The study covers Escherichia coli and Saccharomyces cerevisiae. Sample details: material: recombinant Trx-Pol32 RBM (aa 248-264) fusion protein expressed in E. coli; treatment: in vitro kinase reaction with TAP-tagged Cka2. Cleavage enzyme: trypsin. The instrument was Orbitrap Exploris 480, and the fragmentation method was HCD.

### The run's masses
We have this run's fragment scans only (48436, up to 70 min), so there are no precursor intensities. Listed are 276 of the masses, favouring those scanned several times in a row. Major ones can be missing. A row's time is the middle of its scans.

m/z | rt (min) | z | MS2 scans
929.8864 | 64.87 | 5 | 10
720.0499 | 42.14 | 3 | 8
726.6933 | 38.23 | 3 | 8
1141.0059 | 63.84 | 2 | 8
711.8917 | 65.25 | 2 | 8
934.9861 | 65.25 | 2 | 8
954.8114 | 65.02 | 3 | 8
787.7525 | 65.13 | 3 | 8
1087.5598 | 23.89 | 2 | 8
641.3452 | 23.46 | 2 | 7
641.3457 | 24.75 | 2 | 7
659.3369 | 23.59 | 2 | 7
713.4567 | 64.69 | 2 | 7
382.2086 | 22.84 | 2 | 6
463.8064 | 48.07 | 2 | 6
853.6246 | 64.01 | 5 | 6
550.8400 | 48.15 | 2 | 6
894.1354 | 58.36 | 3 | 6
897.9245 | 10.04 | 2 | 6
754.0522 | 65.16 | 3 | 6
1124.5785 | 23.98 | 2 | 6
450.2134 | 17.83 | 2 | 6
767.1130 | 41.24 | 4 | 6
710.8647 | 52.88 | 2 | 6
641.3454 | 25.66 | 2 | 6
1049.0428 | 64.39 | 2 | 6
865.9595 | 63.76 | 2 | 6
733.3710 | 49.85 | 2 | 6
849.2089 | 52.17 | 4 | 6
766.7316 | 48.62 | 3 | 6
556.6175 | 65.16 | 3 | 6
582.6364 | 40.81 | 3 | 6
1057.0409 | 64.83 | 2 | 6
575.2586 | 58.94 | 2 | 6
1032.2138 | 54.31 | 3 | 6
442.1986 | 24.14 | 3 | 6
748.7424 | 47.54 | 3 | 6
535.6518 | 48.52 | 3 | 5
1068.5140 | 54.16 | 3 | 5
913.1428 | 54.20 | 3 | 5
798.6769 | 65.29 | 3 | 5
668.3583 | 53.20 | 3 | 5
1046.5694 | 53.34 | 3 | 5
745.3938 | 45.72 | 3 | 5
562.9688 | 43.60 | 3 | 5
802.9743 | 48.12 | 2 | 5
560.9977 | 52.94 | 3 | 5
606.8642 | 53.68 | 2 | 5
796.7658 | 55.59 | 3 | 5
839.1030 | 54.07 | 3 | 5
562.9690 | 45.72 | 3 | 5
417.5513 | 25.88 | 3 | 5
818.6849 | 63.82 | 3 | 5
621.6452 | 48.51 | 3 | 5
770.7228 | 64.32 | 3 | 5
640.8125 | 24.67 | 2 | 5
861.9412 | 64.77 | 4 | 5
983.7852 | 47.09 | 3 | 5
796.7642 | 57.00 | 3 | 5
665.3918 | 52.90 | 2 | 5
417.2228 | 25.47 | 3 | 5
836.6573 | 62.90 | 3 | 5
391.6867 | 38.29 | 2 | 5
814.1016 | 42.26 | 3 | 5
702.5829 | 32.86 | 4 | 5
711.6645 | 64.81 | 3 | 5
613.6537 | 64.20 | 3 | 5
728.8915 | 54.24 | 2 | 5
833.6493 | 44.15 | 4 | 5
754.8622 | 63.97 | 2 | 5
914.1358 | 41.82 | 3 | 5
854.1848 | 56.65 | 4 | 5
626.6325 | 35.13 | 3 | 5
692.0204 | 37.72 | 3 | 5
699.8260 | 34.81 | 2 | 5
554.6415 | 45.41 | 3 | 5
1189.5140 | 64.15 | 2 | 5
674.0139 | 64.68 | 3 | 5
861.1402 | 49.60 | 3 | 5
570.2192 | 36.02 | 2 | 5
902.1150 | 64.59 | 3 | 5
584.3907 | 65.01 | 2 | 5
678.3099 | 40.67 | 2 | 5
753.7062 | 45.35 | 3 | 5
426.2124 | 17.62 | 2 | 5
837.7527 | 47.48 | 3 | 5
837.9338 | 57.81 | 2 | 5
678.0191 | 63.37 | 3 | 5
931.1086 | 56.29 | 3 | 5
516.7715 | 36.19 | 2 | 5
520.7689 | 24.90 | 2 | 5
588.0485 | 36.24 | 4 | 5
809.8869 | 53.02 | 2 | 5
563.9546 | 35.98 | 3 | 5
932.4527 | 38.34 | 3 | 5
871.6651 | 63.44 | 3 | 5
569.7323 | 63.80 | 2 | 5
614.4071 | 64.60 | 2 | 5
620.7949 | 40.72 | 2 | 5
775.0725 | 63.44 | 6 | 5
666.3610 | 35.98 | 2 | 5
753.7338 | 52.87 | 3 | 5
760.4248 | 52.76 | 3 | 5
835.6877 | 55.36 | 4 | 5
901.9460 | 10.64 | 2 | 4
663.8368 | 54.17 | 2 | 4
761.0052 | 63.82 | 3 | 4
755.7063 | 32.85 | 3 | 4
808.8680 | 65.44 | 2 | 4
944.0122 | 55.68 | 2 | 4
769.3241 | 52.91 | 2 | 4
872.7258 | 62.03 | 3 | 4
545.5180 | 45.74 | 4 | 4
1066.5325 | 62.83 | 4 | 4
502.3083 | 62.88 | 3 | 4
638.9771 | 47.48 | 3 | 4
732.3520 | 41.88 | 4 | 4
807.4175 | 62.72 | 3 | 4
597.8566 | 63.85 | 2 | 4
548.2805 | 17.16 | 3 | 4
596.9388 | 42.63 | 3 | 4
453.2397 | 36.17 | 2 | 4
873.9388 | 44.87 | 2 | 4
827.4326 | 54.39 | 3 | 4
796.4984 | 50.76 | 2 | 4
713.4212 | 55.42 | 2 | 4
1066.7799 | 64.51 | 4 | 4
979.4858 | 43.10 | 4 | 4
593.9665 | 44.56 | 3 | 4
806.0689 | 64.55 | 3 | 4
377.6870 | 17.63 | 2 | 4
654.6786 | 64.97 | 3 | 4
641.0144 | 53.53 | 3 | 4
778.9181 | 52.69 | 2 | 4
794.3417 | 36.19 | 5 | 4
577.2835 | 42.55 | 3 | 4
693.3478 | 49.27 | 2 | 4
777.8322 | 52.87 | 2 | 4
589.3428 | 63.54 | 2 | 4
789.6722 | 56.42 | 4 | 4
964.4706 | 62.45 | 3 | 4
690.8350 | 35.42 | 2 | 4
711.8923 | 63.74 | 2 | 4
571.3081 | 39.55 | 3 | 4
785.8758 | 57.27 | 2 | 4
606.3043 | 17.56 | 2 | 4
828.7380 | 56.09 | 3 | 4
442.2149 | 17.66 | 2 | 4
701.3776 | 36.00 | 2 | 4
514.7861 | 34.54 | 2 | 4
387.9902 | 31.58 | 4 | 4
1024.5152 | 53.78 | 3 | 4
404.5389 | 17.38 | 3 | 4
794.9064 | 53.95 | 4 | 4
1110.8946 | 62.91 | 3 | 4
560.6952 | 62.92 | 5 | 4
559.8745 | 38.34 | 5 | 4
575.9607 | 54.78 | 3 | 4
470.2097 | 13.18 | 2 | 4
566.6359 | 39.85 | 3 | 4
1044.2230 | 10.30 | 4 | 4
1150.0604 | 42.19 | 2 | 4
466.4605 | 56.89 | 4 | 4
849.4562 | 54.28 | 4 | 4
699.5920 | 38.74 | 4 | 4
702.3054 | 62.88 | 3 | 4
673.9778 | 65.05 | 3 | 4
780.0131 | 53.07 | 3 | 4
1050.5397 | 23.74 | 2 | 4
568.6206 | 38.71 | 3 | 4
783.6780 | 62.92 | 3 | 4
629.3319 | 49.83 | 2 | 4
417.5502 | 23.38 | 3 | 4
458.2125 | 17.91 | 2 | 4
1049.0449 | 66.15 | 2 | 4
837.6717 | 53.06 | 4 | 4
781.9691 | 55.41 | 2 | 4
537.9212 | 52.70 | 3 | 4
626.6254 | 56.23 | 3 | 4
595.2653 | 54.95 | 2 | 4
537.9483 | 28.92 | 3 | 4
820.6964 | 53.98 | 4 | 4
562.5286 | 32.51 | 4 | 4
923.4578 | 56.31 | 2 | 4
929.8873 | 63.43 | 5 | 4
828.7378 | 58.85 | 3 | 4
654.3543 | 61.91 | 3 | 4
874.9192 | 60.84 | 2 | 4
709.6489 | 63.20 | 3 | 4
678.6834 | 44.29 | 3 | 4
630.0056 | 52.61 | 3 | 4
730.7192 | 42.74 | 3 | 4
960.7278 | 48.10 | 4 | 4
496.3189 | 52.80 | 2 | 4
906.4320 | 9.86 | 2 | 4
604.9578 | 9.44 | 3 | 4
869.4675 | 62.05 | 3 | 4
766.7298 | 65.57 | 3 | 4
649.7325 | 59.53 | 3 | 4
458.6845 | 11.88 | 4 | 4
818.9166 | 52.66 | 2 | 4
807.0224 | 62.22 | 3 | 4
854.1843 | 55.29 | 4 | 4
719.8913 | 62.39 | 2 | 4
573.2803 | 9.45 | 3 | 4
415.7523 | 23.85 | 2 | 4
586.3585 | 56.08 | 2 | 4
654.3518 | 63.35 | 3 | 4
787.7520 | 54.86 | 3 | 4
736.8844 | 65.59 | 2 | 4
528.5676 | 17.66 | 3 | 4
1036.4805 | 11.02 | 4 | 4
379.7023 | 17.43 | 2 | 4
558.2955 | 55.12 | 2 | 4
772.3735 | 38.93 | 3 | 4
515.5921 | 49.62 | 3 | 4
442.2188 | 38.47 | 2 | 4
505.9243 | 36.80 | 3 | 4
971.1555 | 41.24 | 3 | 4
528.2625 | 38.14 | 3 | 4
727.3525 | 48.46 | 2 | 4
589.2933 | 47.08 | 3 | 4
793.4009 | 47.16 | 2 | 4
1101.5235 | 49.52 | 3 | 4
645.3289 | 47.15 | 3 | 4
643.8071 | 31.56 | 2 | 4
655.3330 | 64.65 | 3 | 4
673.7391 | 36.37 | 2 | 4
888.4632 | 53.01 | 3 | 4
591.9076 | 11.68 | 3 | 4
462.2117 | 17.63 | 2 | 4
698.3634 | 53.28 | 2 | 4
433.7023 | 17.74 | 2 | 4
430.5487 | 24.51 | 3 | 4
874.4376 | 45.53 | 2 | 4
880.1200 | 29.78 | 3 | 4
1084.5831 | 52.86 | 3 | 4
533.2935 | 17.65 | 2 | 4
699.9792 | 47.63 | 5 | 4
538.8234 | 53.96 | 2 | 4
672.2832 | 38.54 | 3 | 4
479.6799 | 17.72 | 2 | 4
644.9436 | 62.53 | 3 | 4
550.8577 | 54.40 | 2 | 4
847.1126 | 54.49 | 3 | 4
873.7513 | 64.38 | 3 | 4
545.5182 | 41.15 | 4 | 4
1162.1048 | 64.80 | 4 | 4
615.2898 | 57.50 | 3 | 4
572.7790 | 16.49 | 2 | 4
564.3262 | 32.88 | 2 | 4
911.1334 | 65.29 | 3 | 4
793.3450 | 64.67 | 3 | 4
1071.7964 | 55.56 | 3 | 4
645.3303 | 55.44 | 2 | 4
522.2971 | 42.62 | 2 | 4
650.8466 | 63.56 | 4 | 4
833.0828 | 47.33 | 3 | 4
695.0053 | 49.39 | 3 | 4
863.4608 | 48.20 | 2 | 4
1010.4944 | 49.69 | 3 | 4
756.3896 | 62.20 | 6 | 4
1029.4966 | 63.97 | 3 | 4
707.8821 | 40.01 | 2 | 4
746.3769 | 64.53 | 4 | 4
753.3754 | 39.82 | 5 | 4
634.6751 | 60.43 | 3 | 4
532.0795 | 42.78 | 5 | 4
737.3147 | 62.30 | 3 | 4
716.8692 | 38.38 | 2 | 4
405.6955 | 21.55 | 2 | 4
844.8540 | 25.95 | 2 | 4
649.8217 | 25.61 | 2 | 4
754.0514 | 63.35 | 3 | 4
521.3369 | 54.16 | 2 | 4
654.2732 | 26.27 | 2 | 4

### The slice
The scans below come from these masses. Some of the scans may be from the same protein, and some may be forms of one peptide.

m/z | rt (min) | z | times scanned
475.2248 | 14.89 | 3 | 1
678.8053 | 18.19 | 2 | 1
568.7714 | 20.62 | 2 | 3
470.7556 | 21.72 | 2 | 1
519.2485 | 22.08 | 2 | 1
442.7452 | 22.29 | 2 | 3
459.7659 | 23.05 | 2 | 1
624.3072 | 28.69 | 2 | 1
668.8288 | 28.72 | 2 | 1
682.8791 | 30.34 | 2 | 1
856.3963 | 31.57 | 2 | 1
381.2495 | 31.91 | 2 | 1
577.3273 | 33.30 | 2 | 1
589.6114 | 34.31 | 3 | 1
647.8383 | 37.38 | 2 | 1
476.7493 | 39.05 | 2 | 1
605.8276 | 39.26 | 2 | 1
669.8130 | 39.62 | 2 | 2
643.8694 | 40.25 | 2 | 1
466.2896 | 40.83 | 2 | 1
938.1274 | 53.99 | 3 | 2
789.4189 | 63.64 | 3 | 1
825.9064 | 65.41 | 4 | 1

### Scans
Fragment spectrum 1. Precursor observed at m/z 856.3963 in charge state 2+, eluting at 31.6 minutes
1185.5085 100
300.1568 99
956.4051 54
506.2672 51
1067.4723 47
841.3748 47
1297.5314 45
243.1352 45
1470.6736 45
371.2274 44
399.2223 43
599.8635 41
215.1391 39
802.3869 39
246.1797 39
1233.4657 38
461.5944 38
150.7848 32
Explained peaks:
215.14: a2
243.14: b2
246.18: y2
300.16: b3
371.23: a4
399.22: b4
506.27: y4
841.37: y7
956.41: y8
1185.51: y10
Call: LEGVQTQDGYDEMVK
Estimated probability: 0.99
Other possibilities: none found

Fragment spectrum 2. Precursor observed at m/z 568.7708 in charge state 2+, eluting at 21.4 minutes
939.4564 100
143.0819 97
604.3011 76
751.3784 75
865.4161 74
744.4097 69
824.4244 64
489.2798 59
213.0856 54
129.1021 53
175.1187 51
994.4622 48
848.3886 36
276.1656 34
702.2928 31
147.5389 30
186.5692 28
Explained peaks:
143.08: b2
175.12: y1
276.17: y2
489.28: y4
604.30: y5
751.38: y6
848.39: y7-NH3
865.42: y7
994.46: y8
Call: AAENFDNVTR
Estimated probability: 0.99
Other possibilities: none found

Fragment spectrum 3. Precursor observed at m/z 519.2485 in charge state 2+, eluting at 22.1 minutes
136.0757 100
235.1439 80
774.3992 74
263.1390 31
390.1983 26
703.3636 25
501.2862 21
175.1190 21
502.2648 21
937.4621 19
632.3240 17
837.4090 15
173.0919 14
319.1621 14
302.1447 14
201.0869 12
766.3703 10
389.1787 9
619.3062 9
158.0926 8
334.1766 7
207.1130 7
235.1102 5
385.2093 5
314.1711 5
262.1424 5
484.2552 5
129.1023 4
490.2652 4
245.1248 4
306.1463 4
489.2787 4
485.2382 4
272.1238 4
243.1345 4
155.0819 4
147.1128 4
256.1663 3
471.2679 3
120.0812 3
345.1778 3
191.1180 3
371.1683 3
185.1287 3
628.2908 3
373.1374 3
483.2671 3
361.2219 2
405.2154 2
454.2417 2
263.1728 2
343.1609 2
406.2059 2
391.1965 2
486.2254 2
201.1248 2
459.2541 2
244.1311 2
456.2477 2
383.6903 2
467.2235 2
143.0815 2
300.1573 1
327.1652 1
Explained peaks:
120.08: imm(F)
158.09: y1-NH3
173.09: a2
175.12: y1
201.09: b2
244.13: a3
272.12: b3
361.22: y3
383.69: y6++
490.27: y4
619.31: y5
766.37: y6
837.41: y7
Call: AEAFEESVR
Estimated probability: 0.99
Other possibilities: none found
Looks chimeric with: VYAAIEAGDK, 2+, precursor 518.77. Ions: y1 147.11, b2 263.14, y3 319.16, b3 334.18, y4 390.20, b4 405.22, y6 632.32, y7 703.36, y8 774.40, y9 937.46

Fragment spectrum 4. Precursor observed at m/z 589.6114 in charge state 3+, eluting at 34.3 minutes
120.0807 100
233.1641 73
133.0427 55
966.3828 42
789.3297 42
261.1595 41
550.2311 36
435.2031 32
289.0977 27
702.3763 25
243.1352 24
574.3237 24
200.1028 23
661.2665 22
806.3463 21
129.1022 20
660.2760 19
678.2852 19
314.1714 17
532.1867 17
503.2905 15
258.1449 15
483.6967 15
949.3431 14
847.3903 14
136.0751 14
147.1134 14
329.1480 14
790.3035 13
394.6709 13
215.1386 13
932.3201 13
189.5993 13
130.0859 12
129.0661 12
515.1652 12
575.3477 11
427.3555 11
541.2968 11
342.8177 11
Explained peaks:
120.08: imm(F)
129.10: y1-H2O
130.09: y1-NH3
133.04: imm(C(cam))
147.11: y1
200.10: int(AQ)
215.14: int(LE-CO)
233.16: a2
243.14: int(LE)
258.14: y2-NH3
261.16: b2
289.10: int(C[Carbamidomethyl]Q)
314.17: int(LEA)
329.15: int(EAQ)
394.67: y6-H2O++
435.20: y3
483.70: y7++
503.29: b4
532.19: int(C[Carbamidomethyl]QQD)
550.23: y4
574.32: b5
660.28: y5-H2O
661.27: y5-NH3
678.29: y5
702.38: b6
789.33: y6-NH3
806.35: y6
949.34: y7-NH3
966.38: y7
Call: FLLEAQVC[Carbamidomethyl]QQDC[Carbamidomethyl]QK
Estimated probability: 0.99
Other possibilities: none found

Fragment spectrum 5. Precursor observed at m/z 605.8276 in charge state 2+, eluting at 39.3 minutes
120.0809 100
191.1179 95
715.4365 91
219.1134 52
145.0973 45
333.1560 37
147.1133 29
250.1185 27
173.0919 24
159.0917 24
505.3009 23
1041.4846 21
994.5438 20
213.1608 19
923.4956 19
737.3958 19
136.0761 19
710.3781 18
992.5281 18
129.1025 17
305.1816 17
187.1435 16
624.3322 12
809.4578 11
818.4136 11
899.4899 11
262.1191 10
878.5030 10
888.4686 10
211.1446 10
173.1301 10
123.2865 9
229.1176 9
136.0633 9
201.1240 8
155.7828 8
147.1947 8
Explained peaks:
120.08: imm(F)
129.10: y1-H2O
136.08: imm(Y)
147.11: y1
173.13: int(IS-CO)
191.12: a2
201.12: int(IS)
211.14: int(PI)
219.11: b2
262.12: int(FN)
305.18: y3
333.16: b3
505.30: y5
715.44: y7
878.50: y8
888.47: b8-H2O
992.53: y9
Call: AFNYPISLTGK
Estimated probability: 0.99
Other possibilities: none found

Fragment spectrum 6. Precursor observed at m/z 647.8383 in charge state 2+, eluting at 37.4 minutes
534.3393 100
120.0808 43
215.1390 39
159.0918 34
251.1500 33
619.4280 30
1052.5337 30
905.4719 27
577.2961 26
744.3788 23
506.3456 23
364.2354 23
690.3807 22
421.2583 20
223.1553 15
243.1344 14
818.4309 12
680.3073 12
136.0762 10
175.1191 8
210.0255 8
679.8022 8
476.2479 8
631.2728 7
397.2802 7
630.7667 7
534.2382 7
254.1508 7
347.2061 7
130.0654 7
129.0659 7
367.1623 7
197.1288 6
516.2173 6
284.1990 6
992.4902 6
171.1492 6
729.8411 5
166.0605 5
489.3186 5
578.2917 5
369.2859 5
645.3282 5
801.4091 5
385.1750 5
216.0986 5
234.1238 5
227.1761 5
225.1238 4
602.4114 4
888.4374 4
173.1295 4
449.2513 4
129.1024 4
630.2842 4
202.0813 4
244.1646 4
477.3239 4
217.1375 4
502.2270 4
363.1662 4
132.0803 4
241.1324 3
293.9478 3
Explained peaks:
120.08: imm(F)
175.12: y1
215.14: a2
225.12: b2-H2O
243.13: b2
347.21: y3
363.17: int(FSQ)
476.25: y4
577.30: y5
690.38: y6
801.41: b7-H2O
888.44: y8-NH3
905.47: y8
1052.53: y9
Call: EIFSQLTEATR
Estimated probability: 0.99
Other possibilities: none found

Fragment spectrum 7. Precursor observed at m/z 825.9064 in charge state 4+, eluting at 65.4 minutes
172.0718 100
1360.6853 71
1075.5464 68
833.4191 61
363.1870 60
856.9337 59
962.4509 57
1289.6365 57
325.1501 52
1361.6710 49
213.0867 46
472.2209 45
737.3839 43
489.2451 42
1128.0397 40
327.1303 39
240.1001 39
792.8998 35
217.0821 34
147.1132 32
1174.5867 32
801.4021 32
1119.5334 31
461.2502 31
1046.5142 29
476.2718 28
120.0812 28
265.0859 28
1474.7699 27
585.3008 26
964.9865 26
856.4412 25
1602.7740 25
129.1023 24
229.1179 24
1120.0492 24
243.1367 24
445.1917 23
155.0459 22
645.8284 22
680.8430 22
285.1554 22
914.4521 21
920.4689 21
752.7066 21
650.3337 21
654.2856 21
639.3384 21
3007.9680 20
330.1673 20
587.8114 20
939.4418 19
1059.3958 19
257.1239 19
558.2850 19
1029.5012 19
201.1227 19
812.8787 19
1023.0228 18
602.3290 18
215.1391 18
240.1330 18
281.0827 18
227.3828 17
Explained peaks:
120.08: imm(F)
129.10: y1-H2O
147.11: y1
155.05: b2-NH3
172.07: b2
201.12: int(IS)
213.09: int(DP)
215.14: int(LT)
217.08: int(TD)
229.12: int(DL)
257.12: int(QQ)
285.16: b3
325.15: b4-NH3
327.13: int(PDN)
330.17: int(LTD)
363.19: y3
445.19: int(TDLD)
461.25: a5
472.22: b5-NH3
476.27: y4
489.25: b5
585.30: b6-NH3
587.81: y10++
602.33: b6
639.34: y5
654.29: int(PDNAQQ)
680.84: y12++
737.38: y13++
792.90: y14-NH3++
801.40: y14++
833.42: y7
856.44: y15-H2O++
856.93: y15-NH3++
914.45: b9-NH3
920.47: y16-H2O++
962.45: y8
964.99: y17++
1029.50: b10-NH3
1046.51: b10
1075.55: y9
1119.53: y20-NH3++
1128.04: y20++
1289.64: y11
1360.69: y12
Call: GNLGFLTDLDPDNAQQQLADVLEGHYISEK
Estimated probability: 0.99
Other possibilities: none found

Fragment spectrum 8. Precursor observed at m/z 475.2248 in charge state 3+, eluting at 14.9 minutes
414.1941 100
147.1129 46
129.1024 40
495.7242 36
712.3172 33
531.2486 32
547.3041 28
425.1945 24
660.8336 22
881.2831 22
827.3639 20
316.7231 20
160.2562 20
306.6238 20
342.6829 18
Explained peaks:
129.10: y1-H2O
147.11: y1
414.19: b7++
425.19: y7++
495.72: b8++
531.25: b9++
712.32: y6
827.36: b7
Call: RYPGTHDYATDK
Estimated probability: 0.99
Other possibilities: none found

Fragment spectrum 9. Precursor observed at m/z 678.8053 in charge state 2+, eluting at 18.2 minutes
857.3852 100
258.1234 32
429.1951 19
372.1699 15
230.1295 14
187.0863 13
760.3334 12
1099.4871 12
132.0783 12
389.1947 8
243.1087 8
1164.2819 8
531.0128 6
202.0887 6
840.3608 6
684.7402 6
Explained peaks:
230.13: a2
243.11: int(NQ)
258.12: b2
372.17: b3
429.20: y8++
760.33: y7
840.36: y8-NH3
857.39: y8
1099.49: y10
Call: AWNQPGNNGQDR
Estimated probability: 0.90
Other possibilities: none found

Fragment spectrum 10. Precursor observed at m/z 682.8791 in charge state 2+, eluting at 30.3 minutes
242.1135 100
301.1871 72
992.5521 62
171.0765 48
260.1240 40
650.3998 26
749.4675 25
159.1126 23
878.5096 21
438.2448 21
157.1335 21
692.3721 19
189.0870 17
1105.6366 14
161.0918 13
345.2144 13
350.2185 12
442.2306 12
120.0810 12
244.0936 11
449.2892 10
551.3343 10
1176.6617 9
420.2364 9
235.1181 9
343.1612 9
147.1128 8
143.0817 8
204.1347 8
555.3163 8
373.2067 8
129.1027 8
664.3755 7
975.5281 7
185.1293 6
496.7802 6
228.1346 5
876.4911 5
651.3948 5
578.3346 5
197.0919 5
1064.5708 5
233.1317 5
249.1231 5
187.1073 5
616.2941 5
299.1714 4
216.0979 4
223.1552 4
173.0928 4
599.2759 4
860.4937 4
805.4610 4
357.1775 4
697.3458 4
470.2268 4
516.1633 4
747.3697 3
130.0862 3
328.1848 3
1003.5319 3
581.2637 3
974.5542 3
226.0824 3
Explained peaks:
129.10: y1-H2O
130.09: y1-NH3
147.11: y1
157.13: int(AI-CO)
161.09: a2
171.08: b2-H2O
173.09: int(TA)
185.13: int(AI)
187.11: y2-NH3
189.09: b2
204.13: y2
216.10: int(NE-CO)
226.08: int(NE-H2O)
228.13: int(IN)
235.12: int(HP)
242.11: b3-H2O
244.09: int(NE)
260.12: b3
299.17: int(AIN)
301.19: y3
328.18: int(EVV)
343.16: int(NEV)
345.21: a4
350.22: int(VLH)
357.18: int(INE)
373.21: b4
420.24: y4-H2O
438.24: y4
442.23: int(NEVV)
449.29: int(VVLH)
470.23: b5-NH3
496.78: y9++
551.33: y5
616.29: b6
650.40: y6
697.35: b7-H2O
749.47: y7
860.49: y8-H2O
878.51: y8
975.53: y9-NH3
992.55: y9
1064.57: b10
1105.64: y10
Call: STAINEVVLHPGK
Estimated probability: 0.99
Other possibilities: none found

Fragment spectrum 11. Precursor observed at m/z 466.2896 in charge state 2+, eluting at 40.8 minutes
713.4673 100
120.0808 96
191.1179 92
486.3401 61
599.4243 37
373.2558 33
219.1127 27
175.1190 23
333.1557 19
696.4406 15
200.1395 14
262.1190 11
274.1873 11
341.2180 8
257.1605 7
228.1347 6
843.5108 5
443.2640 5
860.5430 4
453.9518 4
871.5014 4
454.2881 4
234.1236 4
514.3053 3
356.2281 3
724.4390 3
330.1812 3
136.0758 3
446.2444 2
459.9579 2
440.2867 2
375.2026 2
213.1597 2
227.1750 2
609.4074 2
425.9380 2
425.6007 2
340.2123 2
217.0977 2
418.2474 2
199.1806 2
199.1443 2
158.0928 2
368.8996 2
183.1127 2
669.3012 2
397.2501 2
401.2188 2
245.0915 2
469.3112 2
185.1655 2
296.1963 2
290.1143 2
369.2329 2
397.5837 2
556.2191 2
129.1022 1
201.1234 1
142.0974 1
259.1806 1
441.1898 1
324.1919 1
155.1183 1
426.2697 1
Explained peaks:
120.08: imm(F)
158.09: y1-NH3
175.12: y1
185.17: int(LV-CO)
191.12: a2
199.14: int(VV)
199.18: int(LL-CO)
200.14: int(NL-CO)
213.16: int(LV)
219.11: b2
227.18: int(LL)
228.13: int(NL)
234.12: int(FN-CO)
257.16: y2-NH3
262.12: int(FN)
274.19: y2
333.16: b3
341.22: int(NLL)
356.23: y3-NH3
373.26: y3
375.20: int(FNL)
418.25: a4
440.29: int(NLLV)
446.24: b4
469.31: y4-NH3
486.34: y4
599.42: y5
696.44: y6-NH3
713.47: y6
843.51: y7-NH3
860.54: y7
Call: AFNLLVVR
Estimated probability: 0.99
Other possibilities: none found

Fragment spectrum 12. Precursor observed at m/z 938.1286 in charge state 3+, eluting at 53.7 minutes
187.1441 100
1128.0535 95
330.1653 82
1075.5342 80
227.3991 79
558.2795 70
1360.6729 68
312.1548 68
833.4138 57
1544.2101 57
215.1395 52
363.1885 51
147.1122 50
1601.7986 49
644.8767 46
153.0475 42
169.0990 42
Compared with scan 7, the neutral mass is about 488.23 Da lighter. Shared peaks include that scan's y1, y3, y7, y9, y12 and y20++. Shifted by that mass: scan 7's b10 to 558.28 (b5 here).
Explained peaks:
147.11: y1
187.14: a2
215.14: b2
312.15: b3-H2O
330.17: b3
363.19: y3
558.28: b5
833.41: y7
1075.53: y9
1128.05: y20++
1360.67: y12
1601.80: y14
Call: LTDLDPDNAQQQLADVLEGHYISEK
Estimated probability: 0.90
Other possibilities: none found

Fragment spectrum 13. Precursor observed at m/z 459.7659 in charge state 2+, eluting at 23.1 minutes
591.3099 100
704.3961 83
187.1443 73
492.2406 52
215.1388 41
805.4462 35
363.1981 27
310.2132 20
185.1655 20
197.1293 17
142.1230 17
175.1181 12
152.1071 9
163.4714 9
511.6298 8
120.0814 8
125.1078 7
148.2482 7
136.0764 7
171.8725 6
Explained peaks:
175.12: y1
187.14: a2
197.13: b2-H2O
215.14: b2
310.21: b3-H2O
363.20: y3
492.24: y4
591.31: y5
704.40: y6
805.45: y7
Call: LTIVESTR
Estimated probability: 0.99
Other possibilities: none found

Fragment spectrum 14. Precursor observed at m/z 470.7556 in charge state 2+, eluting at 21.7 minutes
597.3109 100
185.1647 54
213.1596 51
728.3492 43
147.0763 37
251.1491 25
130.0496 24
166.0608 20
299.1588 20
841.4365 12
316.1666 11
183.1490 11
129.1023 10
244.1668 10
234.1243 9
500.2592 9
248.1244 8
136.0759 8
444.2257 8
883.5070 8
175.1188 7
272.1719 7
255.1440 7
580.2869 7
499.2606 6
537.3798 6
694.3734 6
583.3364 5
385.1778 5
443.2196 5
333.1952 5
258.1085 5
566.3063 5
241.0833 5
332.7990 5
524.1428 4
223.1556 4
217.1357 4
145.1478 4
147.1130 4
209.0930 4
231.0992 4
Explained peaks:
175.12: y1
185.16: a2
213.16: b2
255.14: y2-NH3
272.17: y2
299.16: y5++
500.26: y4
580.29: y5-NH3
597.31: y5
728.35: y6
841.44: y7
Call: VLMPNNPR
Estimated probability: 0.99
Other possibilities: none found

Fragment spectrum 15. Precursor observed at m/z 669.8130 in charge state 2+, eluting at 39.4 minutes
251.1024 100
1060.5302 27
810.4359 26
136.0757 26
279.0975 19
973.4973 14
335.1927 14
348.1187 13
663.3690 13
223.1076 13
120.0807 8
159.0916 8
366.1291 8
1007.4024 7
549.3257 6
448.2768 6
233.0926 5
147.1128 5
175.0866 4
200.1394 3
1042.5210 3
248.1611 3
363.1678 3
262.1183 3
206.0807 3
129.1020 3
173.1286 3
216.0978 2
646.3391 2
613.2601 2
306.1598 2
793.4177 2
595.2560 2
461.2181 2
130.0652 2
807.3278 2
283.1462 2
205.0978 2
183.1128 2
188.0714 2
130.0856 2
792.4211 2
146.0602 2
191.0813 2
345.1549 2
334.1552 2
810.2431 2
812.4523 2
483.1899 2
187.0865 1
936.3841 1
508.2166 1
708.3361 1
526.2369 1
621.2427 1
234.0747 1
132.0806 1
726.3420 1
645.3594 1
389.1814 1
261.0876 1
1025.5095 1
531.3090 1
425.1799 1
Explained peaks:
120.08: imm(F)
129.10: y1-H2O
130.09: y1-NH3
136.08: imm(Y)
147.11: y1
216.10: int(NT)
248.16: y2
251.10: a2
261.09: b2-H2O
262.12: int(FN)
279.10: b2
335.19: y3
345.15: int(FNT-H2O)
348.12: b3-H2O
363.17: int(FNT)
366.13: b3
425.18: int(YFN)
448.28: y4
531.31: y5-H2O
549.33: y5
645.36: y6-H2O
646.34: y6-NH3
663.37: y6
792.42: y7-H2O
810.44: y7
973.50: y8
1042.52: y9-H2O
1060.53: y9
Call: DYSYFNTLSTK
Estimated probability: 0.99
Other possibilities: none found

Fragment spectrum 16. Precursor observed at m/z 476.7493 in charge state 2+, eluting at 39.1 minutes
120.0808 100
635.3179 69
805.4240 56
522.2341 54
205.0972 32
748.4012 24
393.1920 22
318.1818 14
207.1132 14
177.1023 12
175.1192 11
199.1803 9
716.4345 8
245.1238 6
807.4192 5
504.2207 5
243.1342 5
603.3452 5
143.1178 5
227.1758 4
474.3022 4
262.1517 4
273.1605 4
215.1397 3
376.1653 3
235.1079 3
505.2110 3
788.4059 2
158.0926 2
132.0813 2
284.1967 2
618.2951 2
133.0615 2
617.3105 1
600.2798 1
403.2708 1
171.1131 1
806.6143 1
Explained peaks:
120.08: imm(F)
143.12: int(GL-CO)
158.09: y1-NH3
171.11: int(GL)
175.12: y1
177.10: a2
199.18: int(LL-CO)
205.10: b2
215.14: int(LE-CO)
227.18: int(LL)
243.13: int(LE)
245.12: y2-NH3
262.15: y2
284.20: int(GLL)
318.18: b3
376.17: y3-NH3
393.19: y3
504.22: y4-H2O
505.21: y4-NH3
522.23: y4
617.31: y5-H2O
618.30: y5-NH3
635.32: y5
748.40: y6
805.42: y7
Call: FGLLEMSR
Estimated probability: 0.99
Other possibilities: none found

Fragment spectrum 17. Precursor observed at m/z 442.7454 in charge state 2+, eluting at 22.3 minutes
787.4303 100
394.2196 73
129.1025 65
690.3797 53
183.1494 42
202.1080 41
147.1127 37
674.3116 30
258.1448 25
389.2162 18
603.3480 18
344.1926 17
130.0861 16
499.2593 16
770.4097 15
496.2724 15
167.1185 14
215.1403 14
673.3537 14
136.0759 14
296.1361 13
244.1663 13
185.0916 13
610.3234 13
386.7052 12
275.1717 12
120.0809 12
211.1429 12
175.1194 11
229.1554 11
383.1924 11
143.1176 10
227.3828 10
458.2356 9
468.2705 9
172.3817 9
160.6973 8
Explained peaks:
129.10: y1-H2O
130.09: y1-NH3
147.11: y1
167.12: a2
185.09: int(PS)
215.14: int(TL)
258.14: y2-NH3
275.17: y2
383.19: b4
389.22: y3
394.22: y7++
496.27: b5
603.35: y5
610.32: b6
673.35: y6-NH3
690.38: y6
770.41: y7-NH3
787.43: y7
Call: PPSTLNQK
Estimated probability: 0.99
Other possibilities: none found

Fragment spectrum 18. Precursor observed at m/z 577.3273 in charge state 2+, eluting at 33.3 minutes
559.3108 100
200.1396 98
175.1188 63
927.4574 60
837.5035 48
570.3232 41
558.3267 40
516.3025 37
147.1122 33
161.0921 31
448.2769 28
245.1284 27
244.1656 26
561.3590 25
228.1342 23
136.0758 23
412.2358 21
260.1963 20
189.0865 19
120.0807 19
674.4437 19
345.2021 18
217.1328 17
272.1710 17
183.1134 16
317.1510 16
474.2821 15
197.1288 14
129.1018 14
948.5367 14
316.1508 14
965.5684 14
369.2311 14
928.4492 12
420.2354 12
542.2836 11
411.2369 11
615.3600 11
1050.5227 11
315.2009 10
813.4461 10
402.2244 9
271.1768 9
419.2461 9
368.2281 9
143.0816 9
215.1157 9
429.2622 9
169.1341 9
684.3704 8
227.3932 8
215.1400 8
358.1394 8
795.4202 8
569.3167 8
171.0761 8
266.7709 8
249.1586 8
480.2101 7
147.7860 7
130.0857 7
Explained peaks:
129.10: y1-H2O
130.09: y1-NH3
136.08: imm(Y)
147.11: y1
161.09: a2
171.08: b2-H2O
189.09: b2
260.20: y2
317.15: b3
448.28: y4
474.28: y8-H2O++
480.21: b4
561.36: y5
674.44: y6
837.50: y7
948.54: y8-NH3
965.57: y8
Call: TSQYLLSTLK
Estimated probability: 0.99
Other possibilities: none found

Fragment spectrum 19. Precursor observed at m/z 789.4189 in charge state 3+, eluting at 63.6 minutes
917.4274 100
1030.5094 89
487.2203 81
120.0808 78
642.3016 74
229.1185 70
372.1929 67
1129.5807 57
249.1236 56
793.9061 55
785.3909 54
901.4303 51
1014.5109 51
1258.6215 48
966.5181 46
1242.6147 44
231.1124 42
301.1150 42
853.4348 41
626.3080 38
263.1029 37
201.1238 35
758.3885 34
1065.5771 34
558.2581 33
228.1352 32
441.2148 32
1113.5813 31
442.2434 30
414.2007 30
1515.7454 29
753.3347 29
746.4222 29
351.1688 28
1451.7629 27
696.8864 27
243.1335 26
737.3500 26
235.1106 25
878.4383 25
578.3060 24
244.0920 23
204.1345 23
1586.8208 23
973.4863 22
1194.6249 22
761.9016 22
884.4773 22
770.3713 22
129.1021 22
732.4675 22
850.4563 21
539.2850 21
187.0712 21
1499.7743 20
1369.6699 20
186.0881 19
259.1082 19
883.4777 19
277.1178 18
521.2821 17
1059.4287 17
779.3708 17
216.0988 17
Explained peaks:
120.08: imm(F)
129.10: y1-H2O
235.11: a2
263.10: b2
442.24: y7++
696.89: y12++
746.42: y6
761.90: y13-NH3++
883.48: y7
884.48: y7 13C
973.49: b8
1369.67: b12
Call: DFIVHVDFPAEVIHAWQTLK via the M+1 peak
Estimated probability: 0.70
Other possibilities: none found

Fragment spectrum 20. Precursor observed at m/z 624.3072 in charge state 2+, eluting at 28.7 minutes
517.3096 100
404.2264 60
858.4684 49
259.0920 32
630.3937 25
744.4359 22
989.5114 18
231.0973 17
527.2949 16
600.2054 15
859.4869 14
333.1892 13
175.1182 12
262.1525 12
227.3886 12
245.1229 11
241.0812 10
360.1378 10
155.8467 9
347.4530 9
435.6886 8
Explained peaks:
175.12: y1
231.10: a2
241.08: b2-H2O
245.12: y2-NH3
259.09: b2
262.15: y2
333.19: y3
404.23: y4
517.31: y5
600.21: b5-H2O
630.39: y6
744.44: y7
858.47: y8
989.51: y9
Call: EEMNNIIAASR
Estimated probability: 0.99
Other possibilities: none found

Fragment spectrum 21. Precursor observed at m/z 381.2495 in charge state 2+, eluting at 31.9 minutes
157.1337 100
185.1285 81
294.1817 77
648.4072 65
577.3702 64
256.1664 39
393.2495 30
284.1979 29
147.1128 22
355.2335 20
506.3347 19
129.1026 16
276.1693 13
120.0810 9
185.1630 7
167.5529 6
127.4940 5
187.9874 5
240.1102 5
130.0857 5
Explained peaks:
120.08: imm(F)
129.10: y1-H2O
130.09: y1-NH3
147.11: y1
157.13: a2
185.13: b2
256.17: b3
276.17: y2-H2O
284.20: int(AIV)
294.18: y2
355.23: int(AAIV)
393.25: y3
506.33: y4
577.37: y5
648.41: y6
Call: LAAIVFK
Estimated probability: 0.99
Other possibilities: none found

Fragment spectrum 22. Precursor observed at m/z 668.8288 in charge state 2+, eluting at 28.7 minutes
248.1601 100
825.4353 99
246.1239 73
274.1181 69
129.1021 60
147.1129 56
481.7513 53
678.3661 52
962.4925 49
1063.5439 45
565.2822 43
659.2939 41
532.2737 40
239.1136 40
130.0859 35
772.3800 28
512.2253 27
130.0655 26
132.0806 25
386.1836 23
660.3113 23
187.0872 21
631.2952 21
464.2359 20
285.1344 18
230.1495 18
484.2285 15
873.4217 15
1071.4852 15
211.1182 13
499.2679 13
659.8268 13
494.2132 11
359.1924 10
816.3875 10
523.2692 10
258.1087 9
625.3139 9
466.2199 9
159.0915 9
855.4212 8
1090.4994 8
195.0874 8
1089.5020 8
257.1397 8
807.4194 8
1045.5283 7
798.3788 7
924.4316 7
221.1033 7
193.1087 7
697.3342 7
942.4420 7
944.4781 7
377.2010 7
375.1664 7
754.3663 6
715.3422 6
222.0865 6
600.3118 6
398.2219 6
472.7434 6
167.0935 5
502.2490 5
Explained peaks:
129.10: y1-H2O
130.09: y1-NH3
147.11: y1
159.09: imm(W)
211.12: int(TH-CO)
221.10: int(TH-H2O)
230.15: y2-H2O
239.11: int(TH)
246.12: a2
248.16: y2
257.14: int(HF-CO)
274.12: b2
285.13: int(HF)
359.19: y3-H2O
375.17: b3
377.20: y3
386.18: int(THF)
398.22: int(HFI)
464.24: y4
472.74: y8-H2O++
481.75: y8++
484.23: a4
494.21: b4-H2O
499.27: int(THFI)
512.23: b4
523.27: y9-H2O++
532.27: y9++
565.28: y5
625.31: y10++
631.30: a5
659.29: b5
659.83: precursor-H2O++
660.31: precursor-NH3++
678.37: y6
754.37: b6-H2O
772.38: b6
807.42: y7-H2O
825.44: y7
855.42: b7-H2O
873.42: b7
942.44: b8-H2O
944.48: y8-H2O
962.49: y8
1045.53: y9-H2O
1063.54: y9
1071.49: b9-H2O
1089.50: b9
1090.50: b9 13C
Call: SWTHFITSETK
Estimated probability: 0.99
Other possibilities: none found

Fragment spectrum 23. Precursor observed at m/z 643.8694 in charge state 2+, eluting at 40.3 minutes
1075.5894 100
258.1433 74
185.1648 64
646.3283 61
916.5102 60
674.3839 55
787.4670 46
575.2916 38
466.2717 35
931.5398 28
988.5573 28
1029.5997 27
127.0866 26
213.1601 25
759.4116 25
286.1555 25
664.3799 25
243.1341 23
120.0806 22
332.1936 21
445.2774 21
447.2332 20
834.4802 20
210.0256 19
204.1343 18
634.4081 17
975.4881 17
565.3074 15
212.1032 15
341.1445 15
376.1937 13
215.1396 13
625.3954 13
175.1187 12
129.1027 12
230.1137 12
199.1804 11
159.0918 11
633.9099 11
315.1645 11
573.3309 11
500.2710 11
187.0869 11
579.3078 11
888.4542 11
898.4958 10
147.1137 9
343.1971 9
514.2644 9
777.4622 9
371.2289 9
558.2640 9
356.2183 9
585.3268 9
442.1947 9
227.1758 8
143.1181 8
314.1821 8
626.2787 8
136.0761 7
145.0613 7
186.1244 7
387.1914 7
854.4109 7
Explained peaks:
129.10: y1-H2O
145.06: b2
147.11: y1
186.12: y2-H2O
204.13: y2
258.14: b3
314.18: y3-H2O
315.16: y3-NH3
332.19: y3
343.20: int(ITQ)
356.22: int(LLE)
371.23: b4
445.28: y4
500.27: b5
573.33: y5
674.38: y6
787.47: y7
898.50: y8-H2O
916.51: y8
1029.60: y9
Call: SGLLEITQLQGK
Estimated probability: 0.99
Other possibilities: none found

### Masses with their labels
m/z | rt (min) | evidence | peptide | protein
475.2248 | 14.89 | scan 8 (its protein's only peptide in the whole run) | RYPGTHDYATDK | ygjP (rests on one peptide)
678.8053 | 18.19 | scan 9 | AWNQPGNNGQDR | hflK
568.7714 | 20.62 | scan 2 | AAENFDNVTR | asmA
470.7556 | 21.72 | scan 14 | VLMPNNPR | rne
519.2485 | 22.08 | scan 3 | AEAFEESVR | oppD
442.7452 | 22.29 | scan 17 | PPSTLNQK | CKA2
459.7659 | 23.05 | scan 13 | LTIVESTR | yqiB
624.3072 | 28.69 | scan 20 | EEMNNIIAASR | RPL36B (or a close relative)
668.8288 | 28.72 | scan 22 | SWTHFITSETK | CKA2
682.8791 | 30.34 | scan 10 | STAINEVVLHPGK | nadK
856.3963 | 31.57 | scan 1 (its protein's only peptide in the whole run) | LEGVQTQDGYDEMVK | pqiC (rests on one peptide)
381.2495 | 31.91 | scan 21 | LAAIVFK | CKA2
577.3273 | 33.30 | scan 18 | TSQYLLSTLK | proS
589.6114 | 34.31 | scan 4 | FLLEAQVC[Carbamidomethyl]QQDC[Carbamidomethyl]QK | nadK
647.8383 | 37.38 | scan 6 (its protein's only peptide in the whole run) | EIFSQLTEATR | gcvA (rests on one peptide)
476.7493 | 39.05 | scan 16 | FGLLEMSR | rne
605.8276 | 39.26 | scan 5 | AFNYPISLTGK | asmA
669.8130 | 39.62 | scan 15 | DYSYFNTLSTK | nadK
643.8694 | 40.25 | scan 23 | SGLLEITQLQGK | asmA
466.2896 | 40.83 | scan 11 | AFNLLVVR | rpoE
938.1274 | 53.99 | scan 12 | LTDLDPDNAQQQLADVLEGHYISEK | nadK
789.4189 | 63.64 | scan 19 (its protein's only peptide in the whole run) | DFIVHVDFPAEVIHAWQTLK via the M+1 peak (uncertain) | ydcF, if the peptide is right (rests on one peptide)
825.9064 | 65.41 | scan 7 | GNLGFLTDLDPDNAQQQLADVLEGHYISEK | nadK

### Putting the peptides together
- Scans 2, 5 and 23: 3 peptides of Protein AsmA (asmA, P28249). These scans cover residues 368-379, 417-427 and 483-492 of its 617 residues.
- Scans 4, 7, 10, 12 and 15: 5 peptides of NAD kinase (nadK, P58057). These scans cover residues 96-125, 127-140, 143-155 and 274-284 of its 292 residues.
- Scans 14 and 16: 2 peptides of Ribonuclease E (rne, P21513). These scans cover residues 128-135 and 382-389 of its 1061 residues.
- Scans 17, 21 and 22: 3 peptides of Casein kinase II subunit alpha' (CKA2, P19454, Saccharomyces cerevisiae). These scans cover residues 4-11, 233-239 and 291-301 of its 339 residues.